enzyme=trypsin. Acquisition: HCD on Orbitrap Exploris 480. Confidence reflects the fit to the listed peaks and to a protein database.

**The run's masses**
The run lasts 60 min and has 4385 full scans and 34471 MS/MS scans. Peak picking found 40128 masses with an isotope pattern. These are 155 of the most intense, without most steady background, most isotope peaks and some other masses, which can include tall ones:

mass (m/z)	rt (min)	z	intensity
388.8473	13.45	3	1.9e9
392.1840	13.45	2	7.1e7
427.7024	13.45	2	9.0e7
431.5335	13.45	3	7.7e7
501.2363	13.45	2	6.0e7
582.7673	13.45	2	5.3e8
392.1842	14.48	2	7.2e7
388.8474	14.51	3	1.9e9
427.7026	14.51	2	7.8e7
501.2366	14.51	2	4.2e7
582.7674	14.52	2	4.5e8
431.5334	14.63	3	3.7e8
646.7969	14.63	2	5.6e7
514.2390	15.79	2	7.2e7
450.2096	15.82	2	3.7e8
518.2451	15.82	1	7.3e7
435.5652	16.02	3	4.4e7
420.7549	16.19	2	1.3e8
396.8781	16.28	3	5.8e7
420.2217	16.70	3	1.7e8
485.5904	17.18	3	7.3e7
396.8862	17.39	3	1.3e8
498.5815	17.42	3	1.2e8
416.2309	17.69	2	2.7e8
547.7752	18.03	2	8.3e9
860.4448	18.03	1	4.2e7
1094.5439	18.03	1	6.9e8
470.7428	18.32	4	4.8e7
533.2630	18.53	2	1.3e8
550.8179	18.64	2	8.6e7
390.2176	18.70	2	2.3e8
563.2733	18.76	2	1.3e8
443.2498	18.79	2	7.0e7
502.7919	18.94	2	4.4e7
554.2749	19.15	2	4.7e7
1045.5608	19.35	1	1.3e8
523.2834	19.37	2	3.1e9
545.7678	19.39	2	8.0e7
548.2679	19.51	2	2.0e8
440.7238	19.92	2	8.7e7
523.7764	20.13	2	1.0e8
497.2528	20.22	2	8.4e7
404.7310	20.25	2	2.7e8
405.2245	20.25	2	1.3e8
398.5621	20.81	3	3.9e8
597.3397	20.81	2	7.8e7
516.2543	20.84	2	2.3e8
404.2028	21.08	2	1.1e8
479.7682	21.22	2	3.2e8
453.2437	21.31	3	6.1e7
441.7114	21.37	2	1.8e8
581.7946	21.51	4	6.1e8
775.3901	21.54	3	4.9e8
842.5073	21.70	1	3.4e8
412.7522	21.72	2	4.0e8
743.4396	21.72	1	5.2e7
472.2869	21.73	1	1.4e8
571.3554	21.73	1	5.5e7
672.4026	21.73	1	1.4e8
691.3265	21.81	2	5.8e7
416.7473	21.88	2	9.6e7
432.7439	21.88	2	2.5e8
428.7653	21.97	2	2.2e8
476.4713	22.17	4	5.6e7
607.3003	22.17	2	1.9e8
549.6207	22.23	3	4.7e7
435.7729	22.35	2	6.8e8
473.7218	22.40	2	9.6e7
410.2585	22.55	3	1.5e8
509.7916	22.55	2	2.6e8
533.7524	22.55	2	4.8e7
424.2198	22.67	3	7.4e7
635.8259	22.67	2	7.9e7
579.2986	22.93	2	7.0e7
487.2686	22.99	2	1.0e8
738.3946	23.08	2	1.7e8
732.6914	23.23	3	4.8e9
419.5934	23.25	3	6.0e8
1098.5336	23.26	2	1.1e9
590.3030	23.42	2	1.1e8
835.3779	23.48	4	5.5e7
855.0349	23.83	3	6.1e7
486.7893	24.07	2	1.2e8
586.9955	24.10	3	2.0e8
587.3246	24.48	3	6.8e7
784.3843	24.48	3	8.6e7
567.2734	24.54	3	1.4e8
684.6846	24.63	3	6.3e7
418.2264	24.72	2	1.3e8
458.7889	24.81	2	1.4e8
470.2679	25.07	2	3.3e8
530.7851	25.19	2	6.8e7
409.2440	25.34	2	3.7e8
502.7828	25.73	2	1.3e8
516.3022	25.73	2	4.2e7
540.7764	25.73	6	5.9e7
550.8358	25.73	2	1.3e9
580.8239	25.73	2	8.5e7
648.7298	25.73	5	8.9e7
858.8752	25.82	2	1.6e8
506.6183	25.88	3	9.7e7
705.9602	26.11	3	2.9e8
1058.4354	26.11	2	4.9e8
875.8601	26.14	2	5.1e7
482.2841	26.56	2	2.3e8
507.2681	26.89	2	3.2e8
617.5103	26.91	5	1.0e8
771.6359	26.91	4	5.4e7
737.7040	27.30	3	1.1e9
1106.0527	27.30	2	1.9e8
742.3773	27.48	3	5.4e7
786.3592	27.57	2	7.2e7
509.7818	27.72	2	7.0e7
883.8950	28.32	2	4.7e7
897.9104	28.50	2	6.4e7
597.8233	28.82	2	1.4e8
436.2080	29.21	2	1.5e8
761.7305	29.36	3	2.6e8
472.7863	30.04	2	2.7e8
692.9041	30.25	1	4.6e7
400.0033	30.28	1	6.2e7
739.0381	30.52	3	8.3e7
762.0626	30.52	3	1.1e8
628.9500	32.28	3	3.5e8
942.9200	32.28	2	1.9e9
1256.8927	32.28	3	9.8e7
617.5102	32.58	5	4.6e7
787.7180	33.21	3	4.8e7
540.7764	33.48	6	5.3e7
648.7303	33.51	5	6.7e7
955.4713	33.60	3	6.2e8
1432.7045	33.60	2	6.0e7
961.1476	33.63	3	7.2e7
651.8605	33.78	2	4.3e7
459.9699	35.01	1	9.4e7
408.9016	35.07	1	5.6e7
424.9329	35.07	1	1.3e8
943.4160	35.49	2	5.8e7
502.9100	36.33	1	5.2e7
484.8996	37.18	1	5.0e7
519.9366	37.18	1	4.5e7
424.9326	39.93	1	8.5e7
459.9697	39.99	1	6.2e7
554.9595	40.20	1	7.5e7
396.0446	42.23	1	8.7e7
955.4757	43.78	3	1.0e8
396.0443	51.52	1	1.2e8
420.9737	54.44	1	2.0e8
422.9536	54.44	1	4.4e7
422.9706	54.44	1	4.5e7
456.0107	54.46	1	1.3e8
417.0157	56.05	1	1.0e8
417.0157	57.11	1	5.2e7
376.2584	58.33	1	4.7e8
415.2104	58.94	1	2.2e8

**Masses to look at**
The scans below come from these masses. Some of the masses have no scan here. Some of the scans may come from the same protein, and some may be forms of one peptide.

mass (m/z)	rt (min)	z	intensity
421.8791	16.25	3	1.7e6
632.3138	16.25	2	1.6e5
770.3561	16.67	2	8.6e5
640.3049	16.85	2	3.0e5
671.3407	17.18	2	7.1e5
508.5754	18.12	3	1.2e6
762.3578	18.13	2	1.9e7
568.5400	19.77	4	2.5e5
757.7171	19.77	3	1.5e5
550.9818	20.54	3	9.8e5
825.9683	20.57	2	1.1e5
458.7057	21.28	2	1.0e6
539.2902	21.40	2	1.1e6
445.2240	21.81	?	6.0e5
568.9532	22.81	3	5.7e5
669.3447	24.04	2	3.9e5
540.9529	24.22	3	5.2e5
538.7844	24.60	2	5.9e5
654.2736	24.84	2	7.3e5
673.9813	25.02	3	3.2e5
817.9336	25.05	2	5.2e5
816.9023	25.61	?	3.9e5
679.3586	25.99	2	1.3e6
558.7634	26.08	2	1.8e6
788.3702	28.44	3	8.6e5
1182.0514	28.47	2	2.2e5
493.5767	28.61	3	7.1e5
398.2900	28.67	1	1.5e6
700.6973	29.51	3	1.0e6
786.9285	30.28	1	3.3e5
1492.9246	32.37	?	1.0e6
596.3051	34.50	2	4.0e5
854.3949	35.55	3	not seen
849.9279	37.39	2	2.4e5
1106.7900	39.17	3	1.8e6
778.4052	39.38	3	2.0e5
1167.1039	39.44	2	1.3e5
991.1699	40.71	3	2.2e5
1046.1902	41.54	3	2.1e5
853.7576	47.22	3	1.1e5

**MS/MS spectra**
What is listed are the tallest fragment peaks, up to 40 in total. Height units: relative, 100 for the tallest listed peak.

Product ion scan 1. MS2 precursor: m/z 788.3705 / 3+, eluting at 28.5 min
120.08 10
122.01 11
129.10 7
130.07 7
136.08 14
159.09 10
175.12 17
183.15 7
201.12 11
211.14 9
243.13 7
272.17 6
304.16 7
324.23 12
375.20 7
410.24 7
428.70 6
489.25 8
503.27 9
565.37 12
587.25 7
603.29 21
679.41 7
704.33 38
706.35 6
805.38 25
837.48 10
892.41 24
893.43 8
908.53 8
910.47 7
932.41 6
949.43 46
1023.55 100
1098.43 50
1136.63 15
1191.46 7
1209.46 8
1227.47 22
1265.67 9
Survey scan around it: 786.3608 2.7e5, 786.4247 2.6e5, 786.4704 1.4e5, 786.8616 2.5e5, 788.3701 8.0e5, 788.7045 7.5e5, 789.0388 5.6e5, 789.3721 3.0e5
Putative IDs:
#1 IPLIQNGTADLEC(mmts)GSTTNNAER - high
Fragment ions: y1 = 175.12, y2 = 304.16, y3 = 375.20, y4 = 489.25, y5 = 603.29, y6 = 704.33, y7 = 805.38, y8 = 892.41, y9 = 949.43, y10 = 1098.43, y11 = 1227.47, b2 = 211.14, b3 = 324.23, b5 = 565.37, b6 = 679.41, b8 = 837.48, b9 = 908.53, b10 = 1023.55, b11 = 1136.63, b12 = 1265.67, y9-NH3 = 932.41, y11-H2O = 1209.46, a2 = 183.15, internal-LE = 243.13

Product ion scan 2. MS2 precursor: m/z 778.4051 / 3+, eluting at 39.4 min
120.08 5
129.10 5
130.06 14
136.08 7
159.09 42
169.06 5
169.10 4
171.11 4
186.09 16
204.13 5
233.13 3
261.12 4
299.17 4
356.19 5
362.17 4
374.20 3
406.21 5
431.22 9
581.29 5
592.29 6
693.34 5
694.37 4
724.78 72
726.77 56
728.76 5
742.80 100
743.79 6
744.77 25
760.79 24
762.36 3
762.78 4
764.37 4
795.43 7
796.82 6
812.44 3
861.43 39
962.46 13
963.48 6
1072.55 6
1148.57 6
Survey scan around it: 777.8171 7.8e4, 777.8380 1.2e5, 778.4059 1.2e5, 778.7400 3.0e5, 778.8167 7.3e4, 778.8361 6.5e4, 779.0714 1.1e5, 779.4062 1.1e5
Putative IDs:
#1 ANLGLELTPYLWTPATWMAGK - high
Fragment ions: y2 = 204.13, y4 = 406.21, y5 = 592.29, y6 = 693.34, y7 = 764.37, y8 = 861.43, y8 2+ = 431.22, y9 = 962.46, b2 = 186.09, b3 = 299.17, b4 = 356.19, b8 = 812.44, y1-H2O = 129.10, b2-NH3 = 169.06, b6-NH3 = 581.29, b7-NH3 = 694.37, b8-NH3 = 795.43, internal-TPY = 362.17, immonium Y = 136.08, immonium W = 159.09

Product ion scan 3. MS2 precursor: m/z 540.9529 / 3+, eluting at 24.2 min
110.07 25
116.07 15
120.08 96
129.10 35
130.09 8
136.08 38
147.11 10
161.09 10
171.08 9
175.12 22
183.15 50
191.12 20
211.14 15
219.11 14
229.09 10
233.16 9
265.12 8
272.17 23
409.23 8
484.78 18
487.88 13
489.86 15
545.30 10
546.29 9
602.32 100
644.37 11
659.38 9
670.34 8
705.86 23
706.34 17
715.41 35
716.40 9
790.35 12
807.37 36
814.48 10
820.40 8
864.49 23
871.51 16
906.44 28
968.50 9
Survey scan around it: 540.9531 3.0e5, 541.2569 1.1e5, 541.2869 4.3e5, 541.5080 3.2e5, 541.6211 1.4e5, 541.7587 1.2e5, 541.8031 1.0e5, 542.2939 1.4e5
Putative IDs:
#1 NNAAHGIEVIGEQLR - fairly high
Fragment ions: y1 = 175.12, y4 = 545.30, y5 = 602.32, y6 = 715.41, y7 = 814.48, b2 = 229.09, b8 = 807.37, b9 = 906.44, b8-NH3 = 790.35, immonium H = 110.07

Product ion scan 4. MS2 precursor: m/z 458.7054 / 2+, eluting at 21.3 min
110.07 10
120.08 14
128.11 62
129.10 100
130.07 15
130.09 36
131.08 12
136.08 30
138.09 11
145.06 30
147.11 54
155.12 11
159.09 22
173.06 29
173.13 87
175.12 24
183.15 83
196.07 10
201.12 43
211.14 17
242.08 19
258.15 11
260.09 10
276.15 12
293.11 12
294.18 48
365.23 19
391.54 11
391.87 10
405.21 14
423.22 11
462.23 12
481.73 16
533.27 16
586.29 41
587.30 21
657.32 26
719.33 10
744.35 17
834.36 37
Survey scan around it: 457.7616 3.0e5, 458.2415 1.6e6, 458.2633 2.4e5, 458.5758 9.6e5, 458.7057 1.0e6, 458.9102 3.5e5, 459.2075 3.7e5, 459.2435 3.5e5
Putative IDs:
#1 DGSAYEFK - high
Fragment ions: y1 = 147.11, y2 = 294.18, y3 = 423.22, y4 = 586.29, y5 = 657.32, y6 = 744.35, b2 = 173.06, b3 = 260.09, y1-H2O = 129.10, y1-NH3 = 130.09, y3-H2O = 405.21, b3-H2O = 242.08, a2 = 145.06, immonium F = 120.08, immonium Y = 136.08

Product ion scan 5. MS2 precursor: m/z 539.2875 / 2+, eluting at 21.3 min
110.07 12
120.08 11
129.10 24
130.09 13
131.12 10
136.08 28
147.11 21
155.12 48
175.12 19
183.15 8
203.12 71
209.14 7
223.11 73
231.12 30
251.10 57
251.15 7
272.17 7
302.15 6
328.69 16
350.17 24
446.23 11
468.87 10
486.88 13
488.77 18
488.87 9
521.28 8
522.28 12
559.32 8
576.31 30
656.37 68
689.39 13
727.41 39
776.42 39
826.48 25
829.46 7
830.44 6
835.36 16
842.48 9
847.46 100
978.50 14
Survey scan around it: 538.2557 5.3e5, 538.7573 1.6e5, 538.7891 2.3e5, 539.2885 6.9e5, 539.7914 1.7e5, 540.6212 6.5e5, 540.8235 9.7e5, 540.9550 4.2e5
Putative IDs:
#1 VMASITNSVR - high
Fragment ions: y1 = 175.12, y5 = 576.31, y6 = 689.39, y7 = 776.42, y8 = 847.46, y9 = 978.50, b2 = 231.12, b3 = 302.15, y8-H2O = 829.46, y8-NH3 = 830.44, a2 = 203.12

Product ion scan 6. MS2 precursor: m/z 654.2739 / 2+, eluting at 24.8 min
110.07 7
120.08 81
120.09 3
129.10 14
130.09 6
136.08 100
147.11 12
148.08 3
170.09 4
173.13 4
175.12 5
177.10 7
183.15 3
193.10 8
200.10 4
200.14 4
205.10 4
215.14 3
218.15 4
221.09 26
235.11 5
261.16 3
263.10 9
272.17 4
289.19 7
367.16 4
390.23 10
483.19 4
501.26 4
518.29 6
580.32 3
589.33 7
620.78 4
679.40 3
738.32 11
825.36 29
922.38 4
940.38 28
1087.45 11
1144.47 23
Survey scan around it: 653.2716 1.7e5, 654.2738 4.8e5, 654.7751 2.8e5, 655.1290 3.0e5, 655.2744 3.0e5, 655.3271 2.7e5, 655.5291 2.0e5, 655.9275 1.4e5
Putative IDs:
#1 YGFDSC(mmts)AQTAAK - high
Fragment ions: y1 = 147.11, y2 = 218.15, y3 = 289.19, y4 = 390.23, y5 = 518.29, y6 = 589.33, y7 = 738.32, y8 = 825.36, y9 = 940.38, y10 = 1087.45, y11 = 1144.47, b2 = 221.09, b4 = 483.19, y1-H2O = 129.10, y1-NH3 = 130.09, y2-H2O = 200.14, y5-NH3 = 501.26, y9-H2O = 922.38, a2 = 193.10, internal-GF-CO = 177.10, internal-AQ = 200.10, internal-GF = 205.10, internal-FD-CO = 235.11, internal-FD = 263.10, immonium F = 120.08, immonium Y = 136.08

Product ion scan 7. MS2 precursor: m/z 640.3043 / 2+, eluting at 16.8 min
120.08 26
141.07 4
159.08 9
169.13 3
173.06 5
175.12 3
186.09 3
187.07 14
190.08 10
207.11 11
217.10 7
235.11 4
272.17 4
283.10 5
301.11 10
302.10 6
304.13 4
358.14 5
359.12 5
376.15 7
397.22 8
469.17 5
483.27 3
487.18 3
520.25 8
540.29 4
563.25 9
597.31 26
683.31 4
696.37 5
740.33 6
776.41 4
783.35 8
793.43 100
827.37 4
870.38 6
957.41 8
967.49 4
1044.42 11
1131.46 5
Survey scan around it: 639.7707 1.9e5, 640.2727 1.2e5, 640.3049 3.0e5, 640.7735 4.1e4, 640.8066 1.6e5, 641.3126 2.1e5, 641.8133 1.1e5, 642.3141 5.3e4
Putative IDs:
#1 GEDGQPVGGPNPR - high
Fragment ions: y1 = 175.12, y2 = 272.17, y4 = 483.27, y5 = 540.29, y6 = 597.31, y7 = 696.37, y8 = 793.43, y8 2+ = 397.22, b2 = 187.07, b3 = 302.10, b4 = 359.12, b5 = 487.18, b7 = 683.31, y8-NH3 = 776.41, b5-H2O = 469.17, a2 = 159.08, internal-DG = 173.06, internal-GQ = 186.09, internal-DGQ = 301.11

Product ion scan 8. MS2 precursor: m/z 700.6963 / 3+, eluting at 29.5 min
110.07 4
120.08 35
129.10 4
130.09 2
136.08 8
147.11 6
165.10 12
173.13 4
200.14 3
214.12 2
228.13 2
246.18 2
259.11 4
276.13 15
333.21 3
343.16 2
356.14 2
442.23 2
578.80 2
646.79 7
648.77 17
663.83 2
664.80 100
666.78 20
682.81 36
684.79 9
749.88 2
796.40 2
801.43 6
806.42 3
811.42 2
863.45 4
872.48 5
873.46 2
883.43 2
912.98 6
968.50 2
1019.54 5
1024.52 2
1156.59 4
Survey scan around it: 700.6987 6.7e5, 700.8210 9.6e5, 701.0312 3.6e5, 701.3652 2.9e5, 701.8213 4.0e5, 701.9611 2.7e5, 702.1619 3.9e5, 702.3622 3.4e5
Putative IDs:
#1 FQVNLDVQHFAPEEISVK - high
Fragment ions: y1 = 147.11, y2 = 246.18, y3 = 333.21, y7 = 801.43, y8 = 872.48, y9 = 1019.54, y10 = 1156.59, y10 2+ = 578.80, y13 2+ = 749.88, y14 2+ = 806.42, y15 2+ = 863.45, y16 2+ = 912.98, b2 = 276.13, y1-H2O = 129.10, y1-NH3 = 130.09, b2-NH3 = 259.11, internal-NLD = 343.16, internal-PEE = 356.14, internal-VNLD = 442.23, immonium H = 110.07, immonium F = 120.08

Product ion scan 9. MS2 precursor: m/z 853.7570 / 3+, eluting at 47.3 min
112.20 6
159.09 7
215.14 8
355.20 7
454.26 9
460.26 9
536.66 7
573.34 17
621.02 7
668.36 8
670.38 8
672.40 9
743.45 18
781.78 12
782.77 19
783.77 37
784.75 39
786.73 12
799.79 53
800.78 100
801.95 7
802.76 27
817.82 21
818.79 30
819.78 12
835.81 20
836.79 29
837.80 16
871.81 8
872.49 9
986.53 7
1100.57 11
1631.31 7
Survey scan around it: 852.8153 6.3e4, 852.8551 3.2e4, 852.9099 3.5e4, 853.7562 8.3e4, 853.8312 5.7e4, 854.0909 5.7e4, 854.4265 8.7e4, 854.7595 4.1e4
Putative IDs:
#1 ELAGWIC(mmts)DILADLNNEAVIDAVR - fairly high
Fragment ions: y4 = 460.26, y5 = 573.34, y7 = 743.45, y8 = 872.49, y9 = 986.53, y10 = 1100.57, a2 = 215.14, immonium W = 159.09

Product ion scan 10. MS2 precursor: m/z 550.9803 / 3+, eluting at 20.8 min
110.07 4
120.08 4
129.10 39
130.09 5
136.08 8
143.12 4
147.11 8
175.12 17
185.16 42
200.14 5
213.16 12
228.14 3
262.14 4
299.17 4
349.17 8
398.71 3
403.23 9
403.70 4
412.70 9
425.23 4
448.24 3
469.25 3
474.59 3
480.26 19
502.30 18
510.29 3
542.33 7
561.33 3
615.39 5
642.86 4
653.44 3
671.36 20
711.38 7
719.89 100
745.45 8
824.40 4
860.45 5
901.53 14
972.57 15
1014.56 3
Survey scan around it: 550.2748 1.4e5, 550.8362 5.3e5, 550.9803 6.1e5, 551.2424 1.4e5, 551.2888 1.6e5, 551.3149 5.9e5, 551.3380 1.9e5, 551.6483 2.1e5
Putative IDs:
#1 VIPGNRPSNTLVVER - high
Fragment ions: y1 = 175.12, y3 = 403.23, y4 = 502.30, y5 = 615.39, y9 = 1014.56, y11 2+ = 642.86, y12 2+ = 671.36, y13 2+ = 719.89, y13 3+ = 480.26, b2 = 213.16, y13-NH3 2+ = 711.38, a2 = 185.16, internal-PGNR = 425.23
Likely co-fragmented peptide: KAGVAILVSDK, charge 2, m/z 550.84; its peaks: y1 = 147.11, b2 = 200.14, y2 = 262.14, y3 = 349.17, y4 = 448.24, y5 = 561.33, b7 = 653.44, y7 = 745.45, y9 = 901.53, y10 = 972.57

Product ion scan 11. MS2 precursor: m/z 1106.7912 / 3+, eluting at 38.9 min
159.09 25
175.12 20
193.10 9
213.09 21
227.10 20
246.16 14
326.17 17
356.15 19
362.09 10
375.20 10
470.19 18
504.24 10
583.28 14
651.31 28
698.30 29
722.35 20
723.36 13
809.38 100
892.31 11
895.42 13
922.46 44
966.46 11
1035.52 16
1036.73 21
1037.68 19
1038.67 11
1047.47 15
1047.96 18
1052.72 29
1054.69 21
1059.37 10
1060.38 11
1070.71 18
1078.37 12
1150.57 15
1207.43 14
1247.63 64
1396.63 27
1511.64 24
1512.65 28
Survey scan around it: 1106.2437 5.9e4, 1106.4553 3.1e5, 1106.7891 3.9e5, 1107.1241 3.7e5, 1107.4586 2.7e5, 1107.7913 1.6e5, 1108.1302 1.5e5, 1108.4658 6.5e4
Putative IDs:
#1 GYSDEDNTWEPEDNLDC(mmts)PDLIQAFEEAR as its M+1 isotope - low
Fragment ions: y1 = 175.12, y2 = 246.16, y3 = 375.20, y4 = 504.24, y5 = 651.31, y6 = 722.35, a2 = 193.10, immonium W = 159.09

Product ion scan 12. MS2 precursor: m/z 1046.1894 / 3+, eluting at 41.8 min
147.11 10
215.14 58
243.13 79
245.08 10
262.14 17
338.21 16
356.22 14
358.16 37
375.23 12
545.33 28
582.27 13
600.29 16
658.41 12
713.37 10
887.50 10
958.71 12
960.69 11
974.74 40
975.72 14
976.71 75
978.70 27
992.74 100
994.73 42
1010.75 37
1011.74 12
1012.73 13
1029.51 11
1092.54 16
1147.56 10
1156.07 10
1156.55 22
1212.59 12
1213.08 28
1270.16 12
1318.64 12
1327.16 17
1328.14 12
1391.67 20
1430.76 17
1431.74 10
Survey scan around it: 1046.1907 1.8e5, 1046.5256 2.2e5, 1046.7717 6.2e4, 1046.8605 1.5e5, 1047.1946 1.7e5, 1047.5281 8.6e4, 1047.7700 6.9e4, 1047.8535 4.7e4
Putative IDs:
#1 ELLEDILEDQEEHIDWLETQLGLIDK - fairly high
Fragment ions: y1 = 147.11, y2 = 262.14, y3 = 375.23, y5 = 545.33, y6 = 658.41, y8 = 887.50, y12 = 1430.76, y19 2+ = 1156.07, y20 2+ = 1212.59, b2 = 243.13, b3 = 356.22, b5 = 600.29, b6 = 713.37, y19-NH3 2+ = 1147.56, b3-H2O = 338.21, b5-H2O = 582.27, a2 = 215.14, internal-LED = 358.16, y20 2+ iso1 = 1213.08

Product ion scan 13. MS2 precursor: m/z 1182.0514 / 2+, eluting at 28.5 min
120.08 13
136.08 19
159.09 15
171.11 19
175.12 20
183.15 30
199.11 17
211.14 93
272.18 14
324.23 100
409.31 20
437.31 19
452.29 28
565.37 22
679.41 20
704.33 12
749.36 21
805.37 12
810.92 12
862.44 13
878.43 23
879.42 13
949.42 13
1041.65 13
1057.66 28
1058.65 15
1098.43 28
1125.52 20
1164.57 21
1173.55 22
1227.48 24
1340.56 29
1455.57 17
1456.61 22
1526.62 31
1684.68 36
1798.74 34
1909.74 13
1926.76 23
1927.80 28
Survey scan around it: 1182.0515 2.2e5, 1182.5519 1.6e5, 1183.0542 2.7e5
The same neutral mass as scan 1, at another charge and at about the same time. The peaks in common include scan 1's b5, b6, y1, y6, y7, y9, y10 and y11.
Putative IDs:
#1 IPLIQNGTADLEC(mmts)GSTTNNAER - high
Fragment ions: y1 = 175.12, y6 = 704.33, y7 = 805.37, y9 = 949.42, y10 = 1098.43, y11 = 1227.48, y12 = 1340.56, y13 = 1455.57, y14 = 1526.62, y16 = 1684.68, y17 = 1798.74, y18 = 1926.76, y21 2+ = 1125.52, b2 = 211.14, b3 = 324.23, b4 = 437.31, b5 = 565.37, b6 = 679.41, y18-NH3 = 1909.74, a2 = 183.15, a4 = 409.31, parent-NH3 2+ = 1173.55, internal-PLIQ = 452.29

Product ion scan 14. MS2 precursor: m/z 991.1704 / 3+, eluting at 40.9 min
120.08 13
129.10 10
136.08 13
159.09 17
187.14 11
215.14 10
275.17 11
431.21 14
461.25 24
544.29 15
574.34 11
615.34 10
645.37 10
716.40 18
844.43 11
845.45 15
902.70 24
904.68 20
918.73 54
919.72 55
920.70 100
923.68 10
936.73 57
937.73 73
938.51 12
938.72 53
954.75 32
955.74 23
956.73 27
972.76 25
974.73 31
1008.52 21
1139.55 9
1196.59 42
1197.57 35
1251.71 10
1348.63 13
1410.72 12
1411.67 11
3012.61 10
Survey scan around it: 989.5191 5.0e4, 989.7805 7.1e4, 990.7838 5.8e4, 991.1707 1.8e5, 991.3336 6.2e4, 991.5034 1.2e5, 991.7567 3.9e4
Putative IDs:
#1 LTTDIATQGGQFDVLTIGMYEAALWGAK as its M+1 isotope - high
Fragment ions: y3 = 275.17, y4 = 461.25, y5 = 574.34, y6 = 645.37, y7 = 716.40, y8 = 845.45, y9 = 1008.52, y10 = 1139.55, y11 = 1196.59, y13 = 1410.72, b2 = 215.14, b4 = 431.21, b5 = 544.29, b6 = 615.34, b8 = 844.43, b13 = 1348.63, y1-H2O = 129.10, a2 = 187.14, immonium F = 120.08, immonium Y = 136.08, immonium W = 159.09

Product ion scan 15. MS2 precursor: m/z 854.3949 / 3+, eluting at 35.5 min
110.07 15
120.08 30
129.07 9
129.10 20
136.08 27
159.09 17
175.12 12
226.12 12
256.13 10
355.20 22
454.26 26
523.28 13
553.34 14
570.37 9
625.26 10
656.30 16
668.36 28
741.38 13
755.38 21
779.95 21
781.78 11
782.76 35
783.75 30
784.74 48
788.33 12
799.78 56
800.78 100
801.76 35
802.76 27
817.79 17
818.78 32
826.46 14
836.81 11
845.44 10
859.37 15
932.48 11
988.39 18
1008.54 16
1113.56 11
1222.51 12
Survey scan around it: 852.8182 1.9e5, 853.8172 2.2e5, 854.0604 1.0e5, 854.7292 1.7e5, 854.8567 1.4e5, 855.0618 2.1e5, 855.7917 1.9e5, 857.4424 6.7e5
Putative IDs:
#1 KPDDWVITGTPQSFEAYAC(mmts)MVR as its M+1 isotope - fairly high
Fragment ions: y1 = 175.12, y5 = 625.26, y6 = 788.33, y7 = 859.37, y10 = 1222.51, b10 = 1113.56, immonium F = 120.08, immonium Y = 136.08, immonium W = 159.09

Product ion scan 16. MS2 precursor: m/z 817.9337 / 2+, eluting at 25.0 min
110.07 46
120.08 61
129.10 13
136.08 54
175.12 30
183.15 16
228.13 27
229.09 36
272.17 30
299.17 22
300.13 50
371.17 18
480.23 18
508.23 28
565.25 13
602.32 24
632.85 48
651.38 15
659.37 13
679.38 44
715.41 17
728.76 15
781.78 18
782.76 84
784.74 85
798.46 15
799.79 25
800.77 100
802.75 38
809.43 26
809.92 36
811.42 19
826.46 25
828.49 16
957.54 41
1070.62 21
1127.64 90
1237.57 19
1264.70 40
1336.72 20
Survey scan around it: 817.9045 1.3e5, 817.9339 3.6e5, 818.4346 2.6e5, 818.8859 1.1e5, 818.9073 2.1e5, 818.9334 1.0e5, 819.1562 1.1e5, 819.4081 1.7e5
Putative IDs:
#1 NNAAHGIE(me)VIGEQLR - low
Fragment ions: y1 = 175.12, y5 = 602.32, y6 = 715.41, y8 = 957.54, y9 = 1070.62, y10 = 1127.64, y11 = 1264.70, y11 2+ = 632.85, b2 = 229.09, b3 = 300.13, b4 = 371.17, b5 = 508.23, b6 = 565.25, y12-H2O 2+ = 659.37, a5 = 480.23, parent-NH3 2+ = 809.43, immonium H = 110.07

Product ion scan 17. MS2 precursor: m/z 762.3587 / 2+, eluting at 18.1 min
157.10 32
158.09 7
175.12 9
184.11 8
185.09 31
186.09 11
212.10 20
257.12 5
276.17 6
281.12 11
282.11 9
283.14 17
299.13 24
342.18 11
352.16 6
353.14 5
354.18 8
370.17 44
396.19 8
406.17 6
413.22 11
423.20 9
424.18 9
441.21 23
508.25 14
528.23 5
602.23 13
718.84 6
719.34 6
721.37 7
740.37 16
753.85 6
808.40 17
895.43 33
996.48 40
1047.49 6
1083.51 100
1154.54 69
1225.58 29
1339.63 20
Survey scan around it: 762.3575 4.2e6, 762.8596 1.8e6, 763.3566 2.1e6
Putative IDs:
#1 SPNAASTSSNVTMTR - high
Fragment ions: y1 = 175.12, y2 = 276.17, y4 = 508.25, y6 = 721.37, y7 = 808.40, y8 = 895.43, y9 = 996.48, y10 = 1083.51, y11 = 1154.54, y12 = 1225.58, y13 = 1339.63, y14 2+ = 718.84, b2 = 185.09, b3 = 299.13, b4 = 370.17, b5 = 441.21, y1-NH3 = 158.09, y7-NH3 2+ = 396.19, b3-H2O = 281.12, b3-NH3 = 282.11, b4-H2O = 352.16, b4-NH3 = 353.14, b5-H2O = 423.20, b5-NH3 = 424.18, a2 = 157.10, a4 = 342.18, a5 = 413.22, parent-NH3 2+ = 753.85, internal-PN-CO = 184.11, internal-NA = 186.09, internal-PN = 212.10, internal-NAA = 257.12, internal-PNA = 283.14, y14 2+ iso1 = 719.34

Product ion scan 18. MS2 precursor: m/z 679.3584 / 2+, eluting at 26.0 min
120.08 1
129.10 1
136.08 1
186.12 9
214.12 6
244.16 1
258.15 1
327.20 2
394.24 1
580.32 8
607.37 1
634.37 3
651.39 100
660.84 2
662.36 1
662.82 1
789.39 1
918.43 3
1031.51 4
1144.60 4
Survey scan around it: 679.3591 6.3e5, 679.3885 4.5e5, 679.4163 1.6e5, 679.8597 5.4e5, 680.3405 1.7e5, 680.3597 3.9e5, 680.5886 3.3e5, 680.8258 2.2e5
Putative IDs:
#1 NVILEQSWGSPK - fairly high
Fragment ions: y2 = 244.16, y7 = 789.39, y8 = 918.43, y9 = 1031.51, y10 = 1144.60, b2 = 214.12, b3 = 327.20, y1-H2O = 129.10, a2 = 186.12

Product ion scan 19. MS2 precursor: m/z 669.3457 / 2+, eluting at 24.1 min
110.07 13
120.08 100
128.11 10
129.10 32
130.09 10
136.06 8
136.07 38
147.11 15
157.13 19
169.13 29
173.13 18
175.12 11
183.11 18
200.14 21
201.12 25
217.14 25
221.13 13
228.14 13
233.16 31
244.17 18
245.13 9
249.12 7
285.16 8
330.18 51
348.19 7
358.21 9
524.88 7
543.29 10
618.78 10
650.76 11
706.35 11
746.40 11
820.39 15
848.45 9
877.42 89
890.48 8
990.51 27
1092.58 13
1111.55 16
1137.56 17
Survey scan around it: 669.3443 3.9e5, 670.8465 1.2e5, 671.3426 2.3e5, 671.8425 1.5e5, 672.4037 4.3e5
Putative IDs:
#1 VTFIGNYNANPK - high
Fragment ions: y1 = 147.11, y2 = 244.17, y3 = 358.21, y5 = 543.29, y6 = 706.35, y7 = 820.39, y8 = 877.42, y9 = 990.51, y10 = 1137.56, b2 = 201.12, b3 = 348.19, y1-H2O = 129.10, y1-NH3 = 130.09, b2-H2O = 183.11, b3-H2O = 330.18, a2 = 173.13, internal-TF-CO = 221.13, internal-TF = 249.12, internal-IGN = 285.16, immonium F = 120.08, immonium Y = 136.07

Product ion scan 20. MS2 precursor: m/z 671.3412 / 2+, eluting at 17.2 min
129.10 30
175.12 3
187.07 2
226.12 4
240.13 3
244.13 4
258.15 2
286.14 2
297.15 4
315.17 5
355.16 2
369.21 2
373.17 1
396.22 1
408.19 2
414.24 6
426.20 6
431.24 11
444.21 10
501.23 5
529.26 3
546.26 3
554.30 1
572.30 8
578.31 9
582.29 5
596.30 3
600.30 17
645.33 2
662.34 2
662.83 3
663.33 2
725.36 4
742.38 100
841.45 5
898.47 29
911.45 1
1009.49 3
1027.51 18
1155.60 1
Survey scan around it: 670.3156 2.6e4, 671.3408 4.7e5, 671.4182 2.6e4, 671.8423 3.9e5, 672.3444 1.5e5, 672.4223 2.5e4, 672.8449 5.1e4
Putative IDs:
#1 ADKEGVPVDQQR - high
Fragment ions: y1 = 175.12, y3 = 431.24, y4 = 546.26, y5 = 645.33, y6 = 742.38, y7 = 841.45, y8 = 898.47, y9 = 1027.51, y10 = 1155.60, y10 2+ = 578.31, b2 = 187.07, b3 = 315.17, b4 = 444.21, b5 = 501.23, b6 = 600.30, b9 = 911.45, y6-NH3 = 725.36, b3-H2O = 297.15, b4-H2O = 426.20, b6-H2O = 582.29, a6 = 572.30, parent-H2O 2+ = 662.34, parent-NH3 2+ = 662.83, internal-KE-H2O = 240.13, internal-DK = 244.13, internal-KE = 258.15, internal-DKE-H2O = 355.16, internal-DKE = 373.17, internal-KEGV = 414.24

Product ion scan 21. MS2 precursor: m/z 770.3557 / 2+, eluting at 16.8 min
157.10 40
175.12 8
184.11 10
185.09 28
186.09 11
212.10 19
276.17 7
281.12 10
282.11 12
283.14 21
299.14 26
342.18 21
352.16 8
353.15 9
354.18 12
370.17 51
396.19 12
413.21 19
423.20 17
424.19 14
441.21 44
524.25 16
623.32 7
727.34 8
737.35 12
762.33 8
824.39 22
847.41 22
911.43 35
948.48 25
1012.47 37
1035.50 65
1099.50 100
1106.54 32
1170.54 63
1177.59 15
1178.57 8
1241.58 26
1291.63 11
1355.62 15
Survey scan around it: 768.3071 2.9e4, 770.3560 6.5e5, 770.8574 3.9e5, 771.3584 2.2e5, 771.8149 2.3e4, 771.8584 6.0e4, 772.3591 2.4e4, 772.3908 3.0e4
Compared with scan 17, the neutral mass is about 15.99 Da heavier. Shared peaks include that scan's b2, b3, b4, b5, y1 and y2. Moved by the same mass: scan 17's y4 to 524.25, y6 to 737.35, y7 to 824.39, y8 to 911.43, y9 to 1012.47.
Putative IDs:
#1 SPNAASTSSNVTM(ox)TR - high
Fragment ions: y1 = 175.12, y2 = 276.17, y3 = 423.20, y4 = 524.25, y5 = 623.32, y6 = 737.35, y7 = 824.39, y8 = 911.43, y9 = 1012.47, y10 = 1099.50, y11 = 1170.54, y12 = 1241.58, y13 = 1355.62, b2 = 185.09, b3 = 299.14, b4 = 370.17, b5 = 441.21, y9-CH4SO = 948.48, y10-CH4SO = 1035.50, y11-CH4SO = 1106.54, y12-CH4SO = 1177.59, y13-CH4SO = 1291.63, b3-H2O = 281.12, b3-NH3 = 282.11, b4-H2O = 352.16, b4-NH3 = 353.15, b5-NH3 = 424.19, a2 = 157.10, a4 = 342.18, a5 = 413.21, internal-PN-CO = 184.11, internal-NA = 186.09, internal-PN = 212.10, internal-PNA = 283.14, internal-PNAA = 354.18

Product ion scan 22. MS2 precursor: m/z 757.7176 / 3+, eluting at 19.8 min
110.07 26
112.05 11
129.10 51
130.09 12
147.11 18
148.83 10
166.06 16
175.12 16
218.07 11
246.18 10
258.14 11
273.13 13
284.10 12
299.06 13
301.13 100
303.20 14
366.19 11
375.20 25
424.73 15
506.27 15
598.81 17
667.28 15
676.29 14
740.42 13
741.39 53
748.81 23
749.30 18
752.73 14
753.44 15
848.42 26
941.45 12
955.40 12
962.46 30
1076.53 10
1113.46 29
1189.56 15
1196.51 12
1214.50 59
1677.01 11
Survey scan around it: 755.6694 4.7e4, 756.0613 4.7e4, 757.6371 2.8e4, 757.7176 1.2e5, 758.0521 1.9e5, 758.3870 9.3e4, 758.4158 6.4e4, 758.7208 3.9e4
Putative IDs:
#1 KEAVPSHVYANLNTQSNDGVK - high
Fragment ions: y1 = 147.11, y2 = 246.18, y3 = 303.20, y8 = 848.42, y9 = 962.46, y11 = 1189.56, b2 = 258.14, b7 2+ = 375.20, b8 2+ = 424.73, b9 2+ = 506.27, b11 2+ = 598.81, y1-H2O = 129.10, y1-NH3 = 130.09, b7-H2O 2+ = 366.19, immonium H = 110.07

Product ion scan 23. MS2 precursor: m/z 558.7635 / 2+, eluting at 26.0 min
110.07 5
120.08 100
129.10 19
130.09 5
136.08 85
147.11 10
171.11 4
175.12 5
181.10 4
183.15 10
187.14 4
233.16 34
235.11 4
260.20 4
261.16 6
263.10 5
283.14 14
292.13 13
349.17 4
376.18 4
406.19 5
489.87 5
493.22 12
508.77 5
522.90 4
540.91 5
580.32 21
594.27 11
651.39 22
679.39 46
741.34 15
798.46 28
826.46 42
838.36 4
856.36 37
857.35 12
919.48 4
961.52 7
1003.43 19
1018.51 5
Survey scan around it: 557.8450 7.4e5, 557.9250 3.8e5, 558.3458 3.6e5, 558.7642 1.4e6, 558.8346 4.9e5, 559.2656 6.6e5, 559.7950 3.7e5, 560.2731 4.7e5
Putative IDs:
#1 IFDFTSGSDK - high
Fragment ions: y1 = 147.11, y3 = 349.17, y4 = 406.19, y5 = 493.22, y6 = 594.27, y7 = 741.34, y8 = 856.36, y9 = 1003.43, b2 = 261.16, b3 = 376.18, y1-H2O = 129.10, y1-NH3 = 130.09, y8-H2O = 838.36, a2 = 233.16, internal-FD-CO = 235.11, internal-FD = 263.10, immonium F = 120.08

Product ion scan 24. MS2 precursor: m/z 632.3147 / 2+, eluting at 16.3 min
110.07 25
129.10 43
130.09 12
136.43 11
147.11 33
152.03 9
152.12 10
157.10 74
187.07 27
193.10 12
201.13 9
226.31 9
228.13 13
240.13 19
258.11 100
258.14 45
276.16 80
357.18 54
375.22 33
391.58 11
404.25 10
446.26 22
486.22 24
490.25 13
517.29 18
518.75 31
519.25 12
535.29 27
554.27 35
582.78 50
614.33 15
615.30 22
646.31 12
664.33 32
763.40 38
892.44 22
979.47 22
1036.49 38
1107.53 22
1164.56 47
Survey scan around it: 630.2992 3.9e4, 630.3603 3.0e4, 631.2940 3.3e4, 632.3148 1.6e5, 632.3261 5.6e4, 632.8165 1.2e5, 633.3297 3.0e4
Putative IDs:
#1 VGAGSEVEMKEK - high
Fragment ions: y1 = 147.11, y2 = 276.16, y3 = 404.25, y4 = 535.29, y5 = 664.33, y6 = 763.40, y7 = 892.44, y8 = 979.47, y8 2+ = 490.25, y9 = 1036.49, y9 2+ = 518.75, y10 = 1107.53, y10 2+ = 554.27, y11 = 1164.56, y11 2+ = 582.78, b2 = 157.10, b3 = 228.13, y1-NH3 = 130.09, y2-H2O = 258.14, y5-H2O = 646.31, a2 = 129.10

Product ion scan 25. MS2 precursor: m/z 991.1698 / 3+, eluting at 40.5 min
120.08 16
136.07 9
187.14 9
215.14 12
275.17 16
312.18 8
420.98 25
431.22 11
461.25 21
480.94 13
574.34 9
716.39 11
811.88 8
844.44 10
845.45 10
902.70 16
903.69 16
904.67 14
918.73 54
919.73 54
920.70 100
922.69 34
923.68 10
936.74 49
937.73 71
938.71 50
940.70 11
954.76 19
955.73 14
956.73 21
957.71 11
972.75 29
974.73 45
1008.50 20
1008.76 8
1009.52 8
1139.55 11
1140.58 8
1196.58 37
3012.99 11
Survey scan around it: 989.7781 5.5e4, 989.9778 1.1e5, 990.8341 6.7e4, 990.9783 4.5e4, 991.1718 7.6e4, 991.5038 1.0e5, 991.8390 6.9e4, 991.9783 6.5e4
Putative IDs:
#1 LTTDIATQGGQFDVLTIGMYEAALWGAK as its M+1 isotope - fairly high
Fragment ions: y3 = 275.17, y4 = 461.25, y5 = 574.34, y8 = 845.45, y9 = 1008.50, y10 = 1139.55, y11 = 1196.58, b2 = 215.14, b4 = 431.22, b7 = 716.39, b8 = 844.44, a2 = 187.14, immonium F = 120.08, immonium Y = 136.07

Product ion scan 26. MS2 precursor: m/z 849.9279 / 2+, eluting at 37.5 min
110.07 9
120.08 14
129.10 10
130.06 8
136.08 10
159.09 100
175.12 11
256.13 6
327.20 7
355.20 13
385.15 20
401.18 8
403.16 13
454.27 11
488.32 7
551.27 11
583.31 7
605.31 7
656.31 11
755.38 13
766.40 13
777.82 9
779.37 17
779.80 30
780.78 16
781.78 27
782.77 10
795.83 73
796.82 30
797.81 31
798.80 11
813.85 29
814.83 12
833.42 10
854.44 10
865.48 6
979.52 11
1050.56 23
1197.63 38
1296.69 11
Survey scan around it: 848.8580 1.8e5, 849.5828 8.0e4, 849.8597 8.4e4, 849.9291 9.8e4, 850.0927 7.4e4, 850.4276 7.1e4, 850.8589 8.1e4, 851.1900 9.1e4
Putative IDs:
#1 DTWVFANVYDTLVR - high
Fragment ions: y1 = 175.12, y4 = 488.32, y7 = 865.48, y8 = 979.52, y9 = 1050.56, y10 = 1197.63, y11 = 1296.69, b3 = 403.16, b3-H2O = 385.15, immonium F = 120.08, immonium Y = 136.08, immonium W = 159.09

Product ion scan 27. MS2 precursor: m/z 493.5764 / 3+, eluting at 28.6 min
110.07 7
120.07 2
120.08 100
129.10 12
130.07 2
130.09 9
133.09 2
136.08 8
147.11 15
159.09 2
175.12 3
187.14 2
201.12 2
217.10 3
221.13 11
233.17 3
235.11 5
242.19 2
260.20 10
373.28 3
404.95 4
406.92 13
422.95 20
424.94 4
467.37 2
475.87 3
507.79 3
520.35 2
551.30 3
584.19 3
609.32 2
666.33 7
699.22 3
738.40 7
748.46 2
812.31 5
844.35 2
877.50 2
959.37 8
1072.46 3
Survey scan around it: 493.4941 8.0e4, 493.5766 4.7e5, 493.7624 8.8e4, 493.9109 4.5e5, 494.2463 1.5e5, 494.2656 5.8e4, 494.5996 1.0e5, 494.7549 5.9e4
Putative IDs:
#1 FDDSHEDLFILK - high
Fragment ions: y1 = 147.11, y2 = 260.20, y3 = 373.28, y3 2+ = 187.14, y4 = 520.35, y6 = 748.46, y7 = 877.50, y8 2+ = 507.79, y9 2+ = 551.30, y11 2+ = 666.33, b8 = 959.37, y1-H2O = 129.10, y1-NH3 = 130.09, y2-H2O = 242.19, a2 = 235.11, immonium H = 110.07, immonium F = 120.08

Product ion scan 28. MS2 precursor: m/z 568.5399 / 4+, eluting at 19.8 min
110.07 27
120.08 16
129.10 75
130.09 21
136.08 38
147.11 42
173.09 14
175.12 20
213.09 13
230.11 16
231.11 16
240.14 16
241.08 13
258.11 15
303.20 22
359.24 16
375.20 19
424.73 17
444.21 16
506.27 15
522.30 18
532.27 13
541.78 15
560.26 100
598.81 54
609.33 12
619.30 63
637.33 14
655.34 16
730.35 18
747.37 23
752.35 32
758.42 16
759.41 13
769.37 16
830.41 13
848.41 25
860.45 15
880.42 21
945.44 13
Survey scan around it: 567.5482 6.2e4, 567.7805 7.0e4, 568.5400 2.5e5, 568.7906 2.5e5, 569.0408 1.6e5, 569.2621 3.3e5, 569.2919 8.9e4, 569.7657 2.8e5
Same neutral mass as scan 22, at another charge and at about the same time. The peaks in common include that scan's b7 2+, b8 2+, b9 2+, b11 2+, y1, y3 and y8.
Putative IDs:
#1 KEAVPSHVYANLNTQSNDGVK - high
Fragment ions: y1 = 147.11, y3 = 303.20, y5 = 532.27, y6 = 619.30, y7 = 747.37, y8 = 848.41, y15 2+ = 830.41, b7 2+ = 375.20, b8 2+ = 424.73, b9 2+ = 506.27, b10 2+ = 541.78, b11 2+ = 598.81, b12 2+ = 655.34, y1-H2O = 129.10, y1-NH3 = 130.09, y7-NH3 = 730.35, y9-NH3 = 945.44, b2-H2O = 240.14, internal-TQ = 230.11, immonium H = 110.07, immonium Y = 136.08

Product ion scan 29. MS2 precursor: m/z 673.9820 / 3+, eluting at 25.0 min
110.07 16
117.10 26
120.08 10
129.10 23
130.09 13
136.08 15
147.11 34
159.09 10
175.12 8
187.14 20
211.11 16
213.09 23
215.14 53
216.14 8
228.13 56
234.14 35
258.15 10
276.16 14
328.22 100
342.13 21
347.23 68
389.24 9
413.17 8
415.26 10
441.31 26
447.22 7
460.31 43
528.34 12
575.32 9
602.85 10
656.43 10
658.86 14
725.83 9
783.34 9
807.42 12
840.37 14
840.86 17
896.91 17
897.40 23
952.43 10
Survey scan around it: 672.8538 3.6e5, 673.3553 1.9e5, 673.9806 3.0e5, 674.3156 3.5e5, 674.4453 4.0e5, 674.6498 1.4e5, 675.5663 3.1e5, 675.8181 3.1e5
Putative IDs:
#1 VQLNDTEEDHTYWLEK - high
Fragment ions: y1 = 147.11, y2 = 276.16, y3 = 389.24, y4 = 575.32, y11 2+ = 725.83, y12 2+ = 783.34, y13 2+ = 840.37, y14 2+ = 896.91, b2 = 228.13, y1-H2O = 129.10, y1-NH3 = 130.09, y2-H2O = 258.15, y15-NH3 2+ = 952.43, b2-NH3 = 211.11, immonium H = 110.07, immonium Y = 136.08, immonium W = 159.09, y14 2+ iso1 = 897.40

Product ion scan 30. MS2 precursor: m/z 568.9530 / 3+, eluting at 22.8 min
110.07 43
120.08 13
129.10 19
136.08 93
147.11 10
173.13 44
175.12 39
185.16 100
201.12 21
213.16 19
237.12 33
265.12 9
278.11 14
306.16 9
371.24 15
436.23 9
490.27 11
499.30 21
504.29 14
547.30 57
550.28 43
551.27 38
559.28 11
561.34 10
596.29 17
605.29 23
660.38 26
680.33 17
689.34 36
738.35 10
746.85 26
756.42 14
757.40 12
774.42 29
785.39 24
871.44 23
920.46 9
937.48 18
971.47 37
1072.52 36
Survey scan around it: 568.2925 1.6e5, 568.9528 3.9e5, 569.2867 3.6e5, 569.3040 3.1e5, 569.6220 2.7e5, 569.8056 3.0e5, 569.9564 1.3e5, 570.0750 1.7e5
Putative IDs:
#1 VIDPAHTWGNDQPVR - high
Fragment ions: y1 = 175.12, y3 = 371.24, y4 = 499.30, y7 = 785.39, y8 = 971.47, y9 = 1072.52, y10 2+ = 605.29, y12 2+ = 689.34, y13 2+ = 746.85, b2 = 213.16, b8 = 920.46, y10-H2O 2+ = 596.29, y12-H2O 2+ = 680.33, a2 = 185.16, internal-PAH = 306.16, immonium H = 110.07

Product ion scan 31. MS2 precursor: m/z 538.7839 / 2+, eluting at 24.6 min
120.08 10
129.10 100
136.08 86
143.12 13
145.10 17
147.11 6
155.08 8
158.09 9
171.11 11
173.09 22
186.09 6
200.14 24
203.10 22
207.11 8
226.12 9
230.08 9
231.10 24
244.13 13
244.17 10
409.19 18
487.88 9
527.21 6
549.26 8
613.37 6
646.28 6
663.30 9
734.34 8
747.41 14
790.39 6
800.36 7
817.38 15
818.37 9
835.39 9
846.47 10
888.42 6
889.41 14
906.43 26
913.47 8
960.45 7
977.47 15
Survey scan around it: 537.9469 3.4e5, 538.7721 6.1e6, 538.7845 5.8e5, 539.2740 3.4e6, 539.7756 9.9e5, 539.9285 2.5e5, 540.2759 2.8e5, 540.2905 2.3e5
Putative IDs:
#1 TEVFELNPK - high
Fragment ions: y1 = 147.11, y2 = 244.17, y6 = 747.41, y7 = 846.47, b2 = 231.10, y1-H2O = 129.10, a2 = 203.10, immonium F = 120.08

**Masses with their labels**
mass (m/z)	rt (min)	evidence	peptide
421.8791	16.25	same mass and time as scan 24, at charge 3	VGAGSEVEMKEK
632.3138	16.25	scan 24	VGAGSEVEMKEK
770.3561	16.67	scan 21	SPNAASTSSNVTM(ox)TR
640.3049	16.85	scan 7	GEDGQPVGGPNPR
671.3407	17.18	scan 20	ADKEGVPVDQQR
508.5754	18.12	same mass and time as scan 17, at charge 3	SPNAASTSSNVTMTR
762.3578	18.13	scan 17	SPNAASTSSNVTMTR
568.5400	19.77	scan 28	KEAVPSHVYANLNTQSNDGVK
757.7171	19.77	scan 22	KEAVPSHVYANLNTQSNDGVK
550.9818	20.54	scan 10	VIPGNRPSNTLVVER
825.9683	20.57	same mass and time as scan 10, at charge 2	VIPGNRPSNTLVVER
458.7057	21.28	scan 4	DGSAYEFK
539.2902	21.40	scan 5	VMASITNSVR
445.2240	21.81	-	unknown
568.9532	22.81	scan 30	VIDPAHTWGNDQPVR
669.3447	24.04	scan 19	VTFIGNYNANPK
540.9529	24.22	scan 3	NNAAHGIEVIGEQLR
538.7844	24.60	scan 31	TEVFELNPK
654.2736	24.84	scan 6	YGFDSC(mmts)AQTAAK
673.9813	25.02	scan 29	VQLNDTEEDHTYWLEK
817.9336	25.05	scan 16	NNAAHGIE(me)VIGEQLR (only a guess)
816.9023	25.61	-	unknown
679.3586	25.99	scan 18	NVILEQSWGSPK
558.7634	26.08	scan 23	IFDFTSGSDK
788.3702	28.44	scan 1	IPLIQNGTADLEC(mmts)GSTTNNAER
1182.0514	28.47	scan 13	IPLIQNGTADLEC(mmts)GSTTNNAER
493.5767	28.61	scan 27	FDDSHEDLFILK
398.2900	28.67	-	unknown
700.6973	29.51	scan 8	FQVNLDVQHFAPEEISVK
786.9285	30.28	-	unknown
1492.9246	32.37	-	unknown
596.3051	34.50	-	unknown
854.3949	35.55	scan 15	KPDDWVITGTPQSFEAYAC(mmts)MVR as its M+1 isotope
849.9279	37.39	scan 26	DTWVFANVYDTLVR
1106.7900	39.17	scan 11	GYSDEDNTWEPEDNLDC(mmts)PDLIQAFEEAR as its M+1 isotope (uncertain)
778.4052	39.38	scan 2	ANLGLELTPYLWTPATWMAGK
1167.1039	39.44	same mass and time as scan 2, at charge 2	ANLGLELTPYLWTPATWMAGK
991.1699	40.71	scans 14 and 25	LTTDIATQGGQFDVLTIGMYEAALWGAK as its M+1 isotope
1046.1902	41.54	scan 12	ELLEDILEDQEEHIDWLETQLGLIDK
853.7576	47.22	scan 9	ELAGWIC(mmts)DILADLNNEAVIDAVR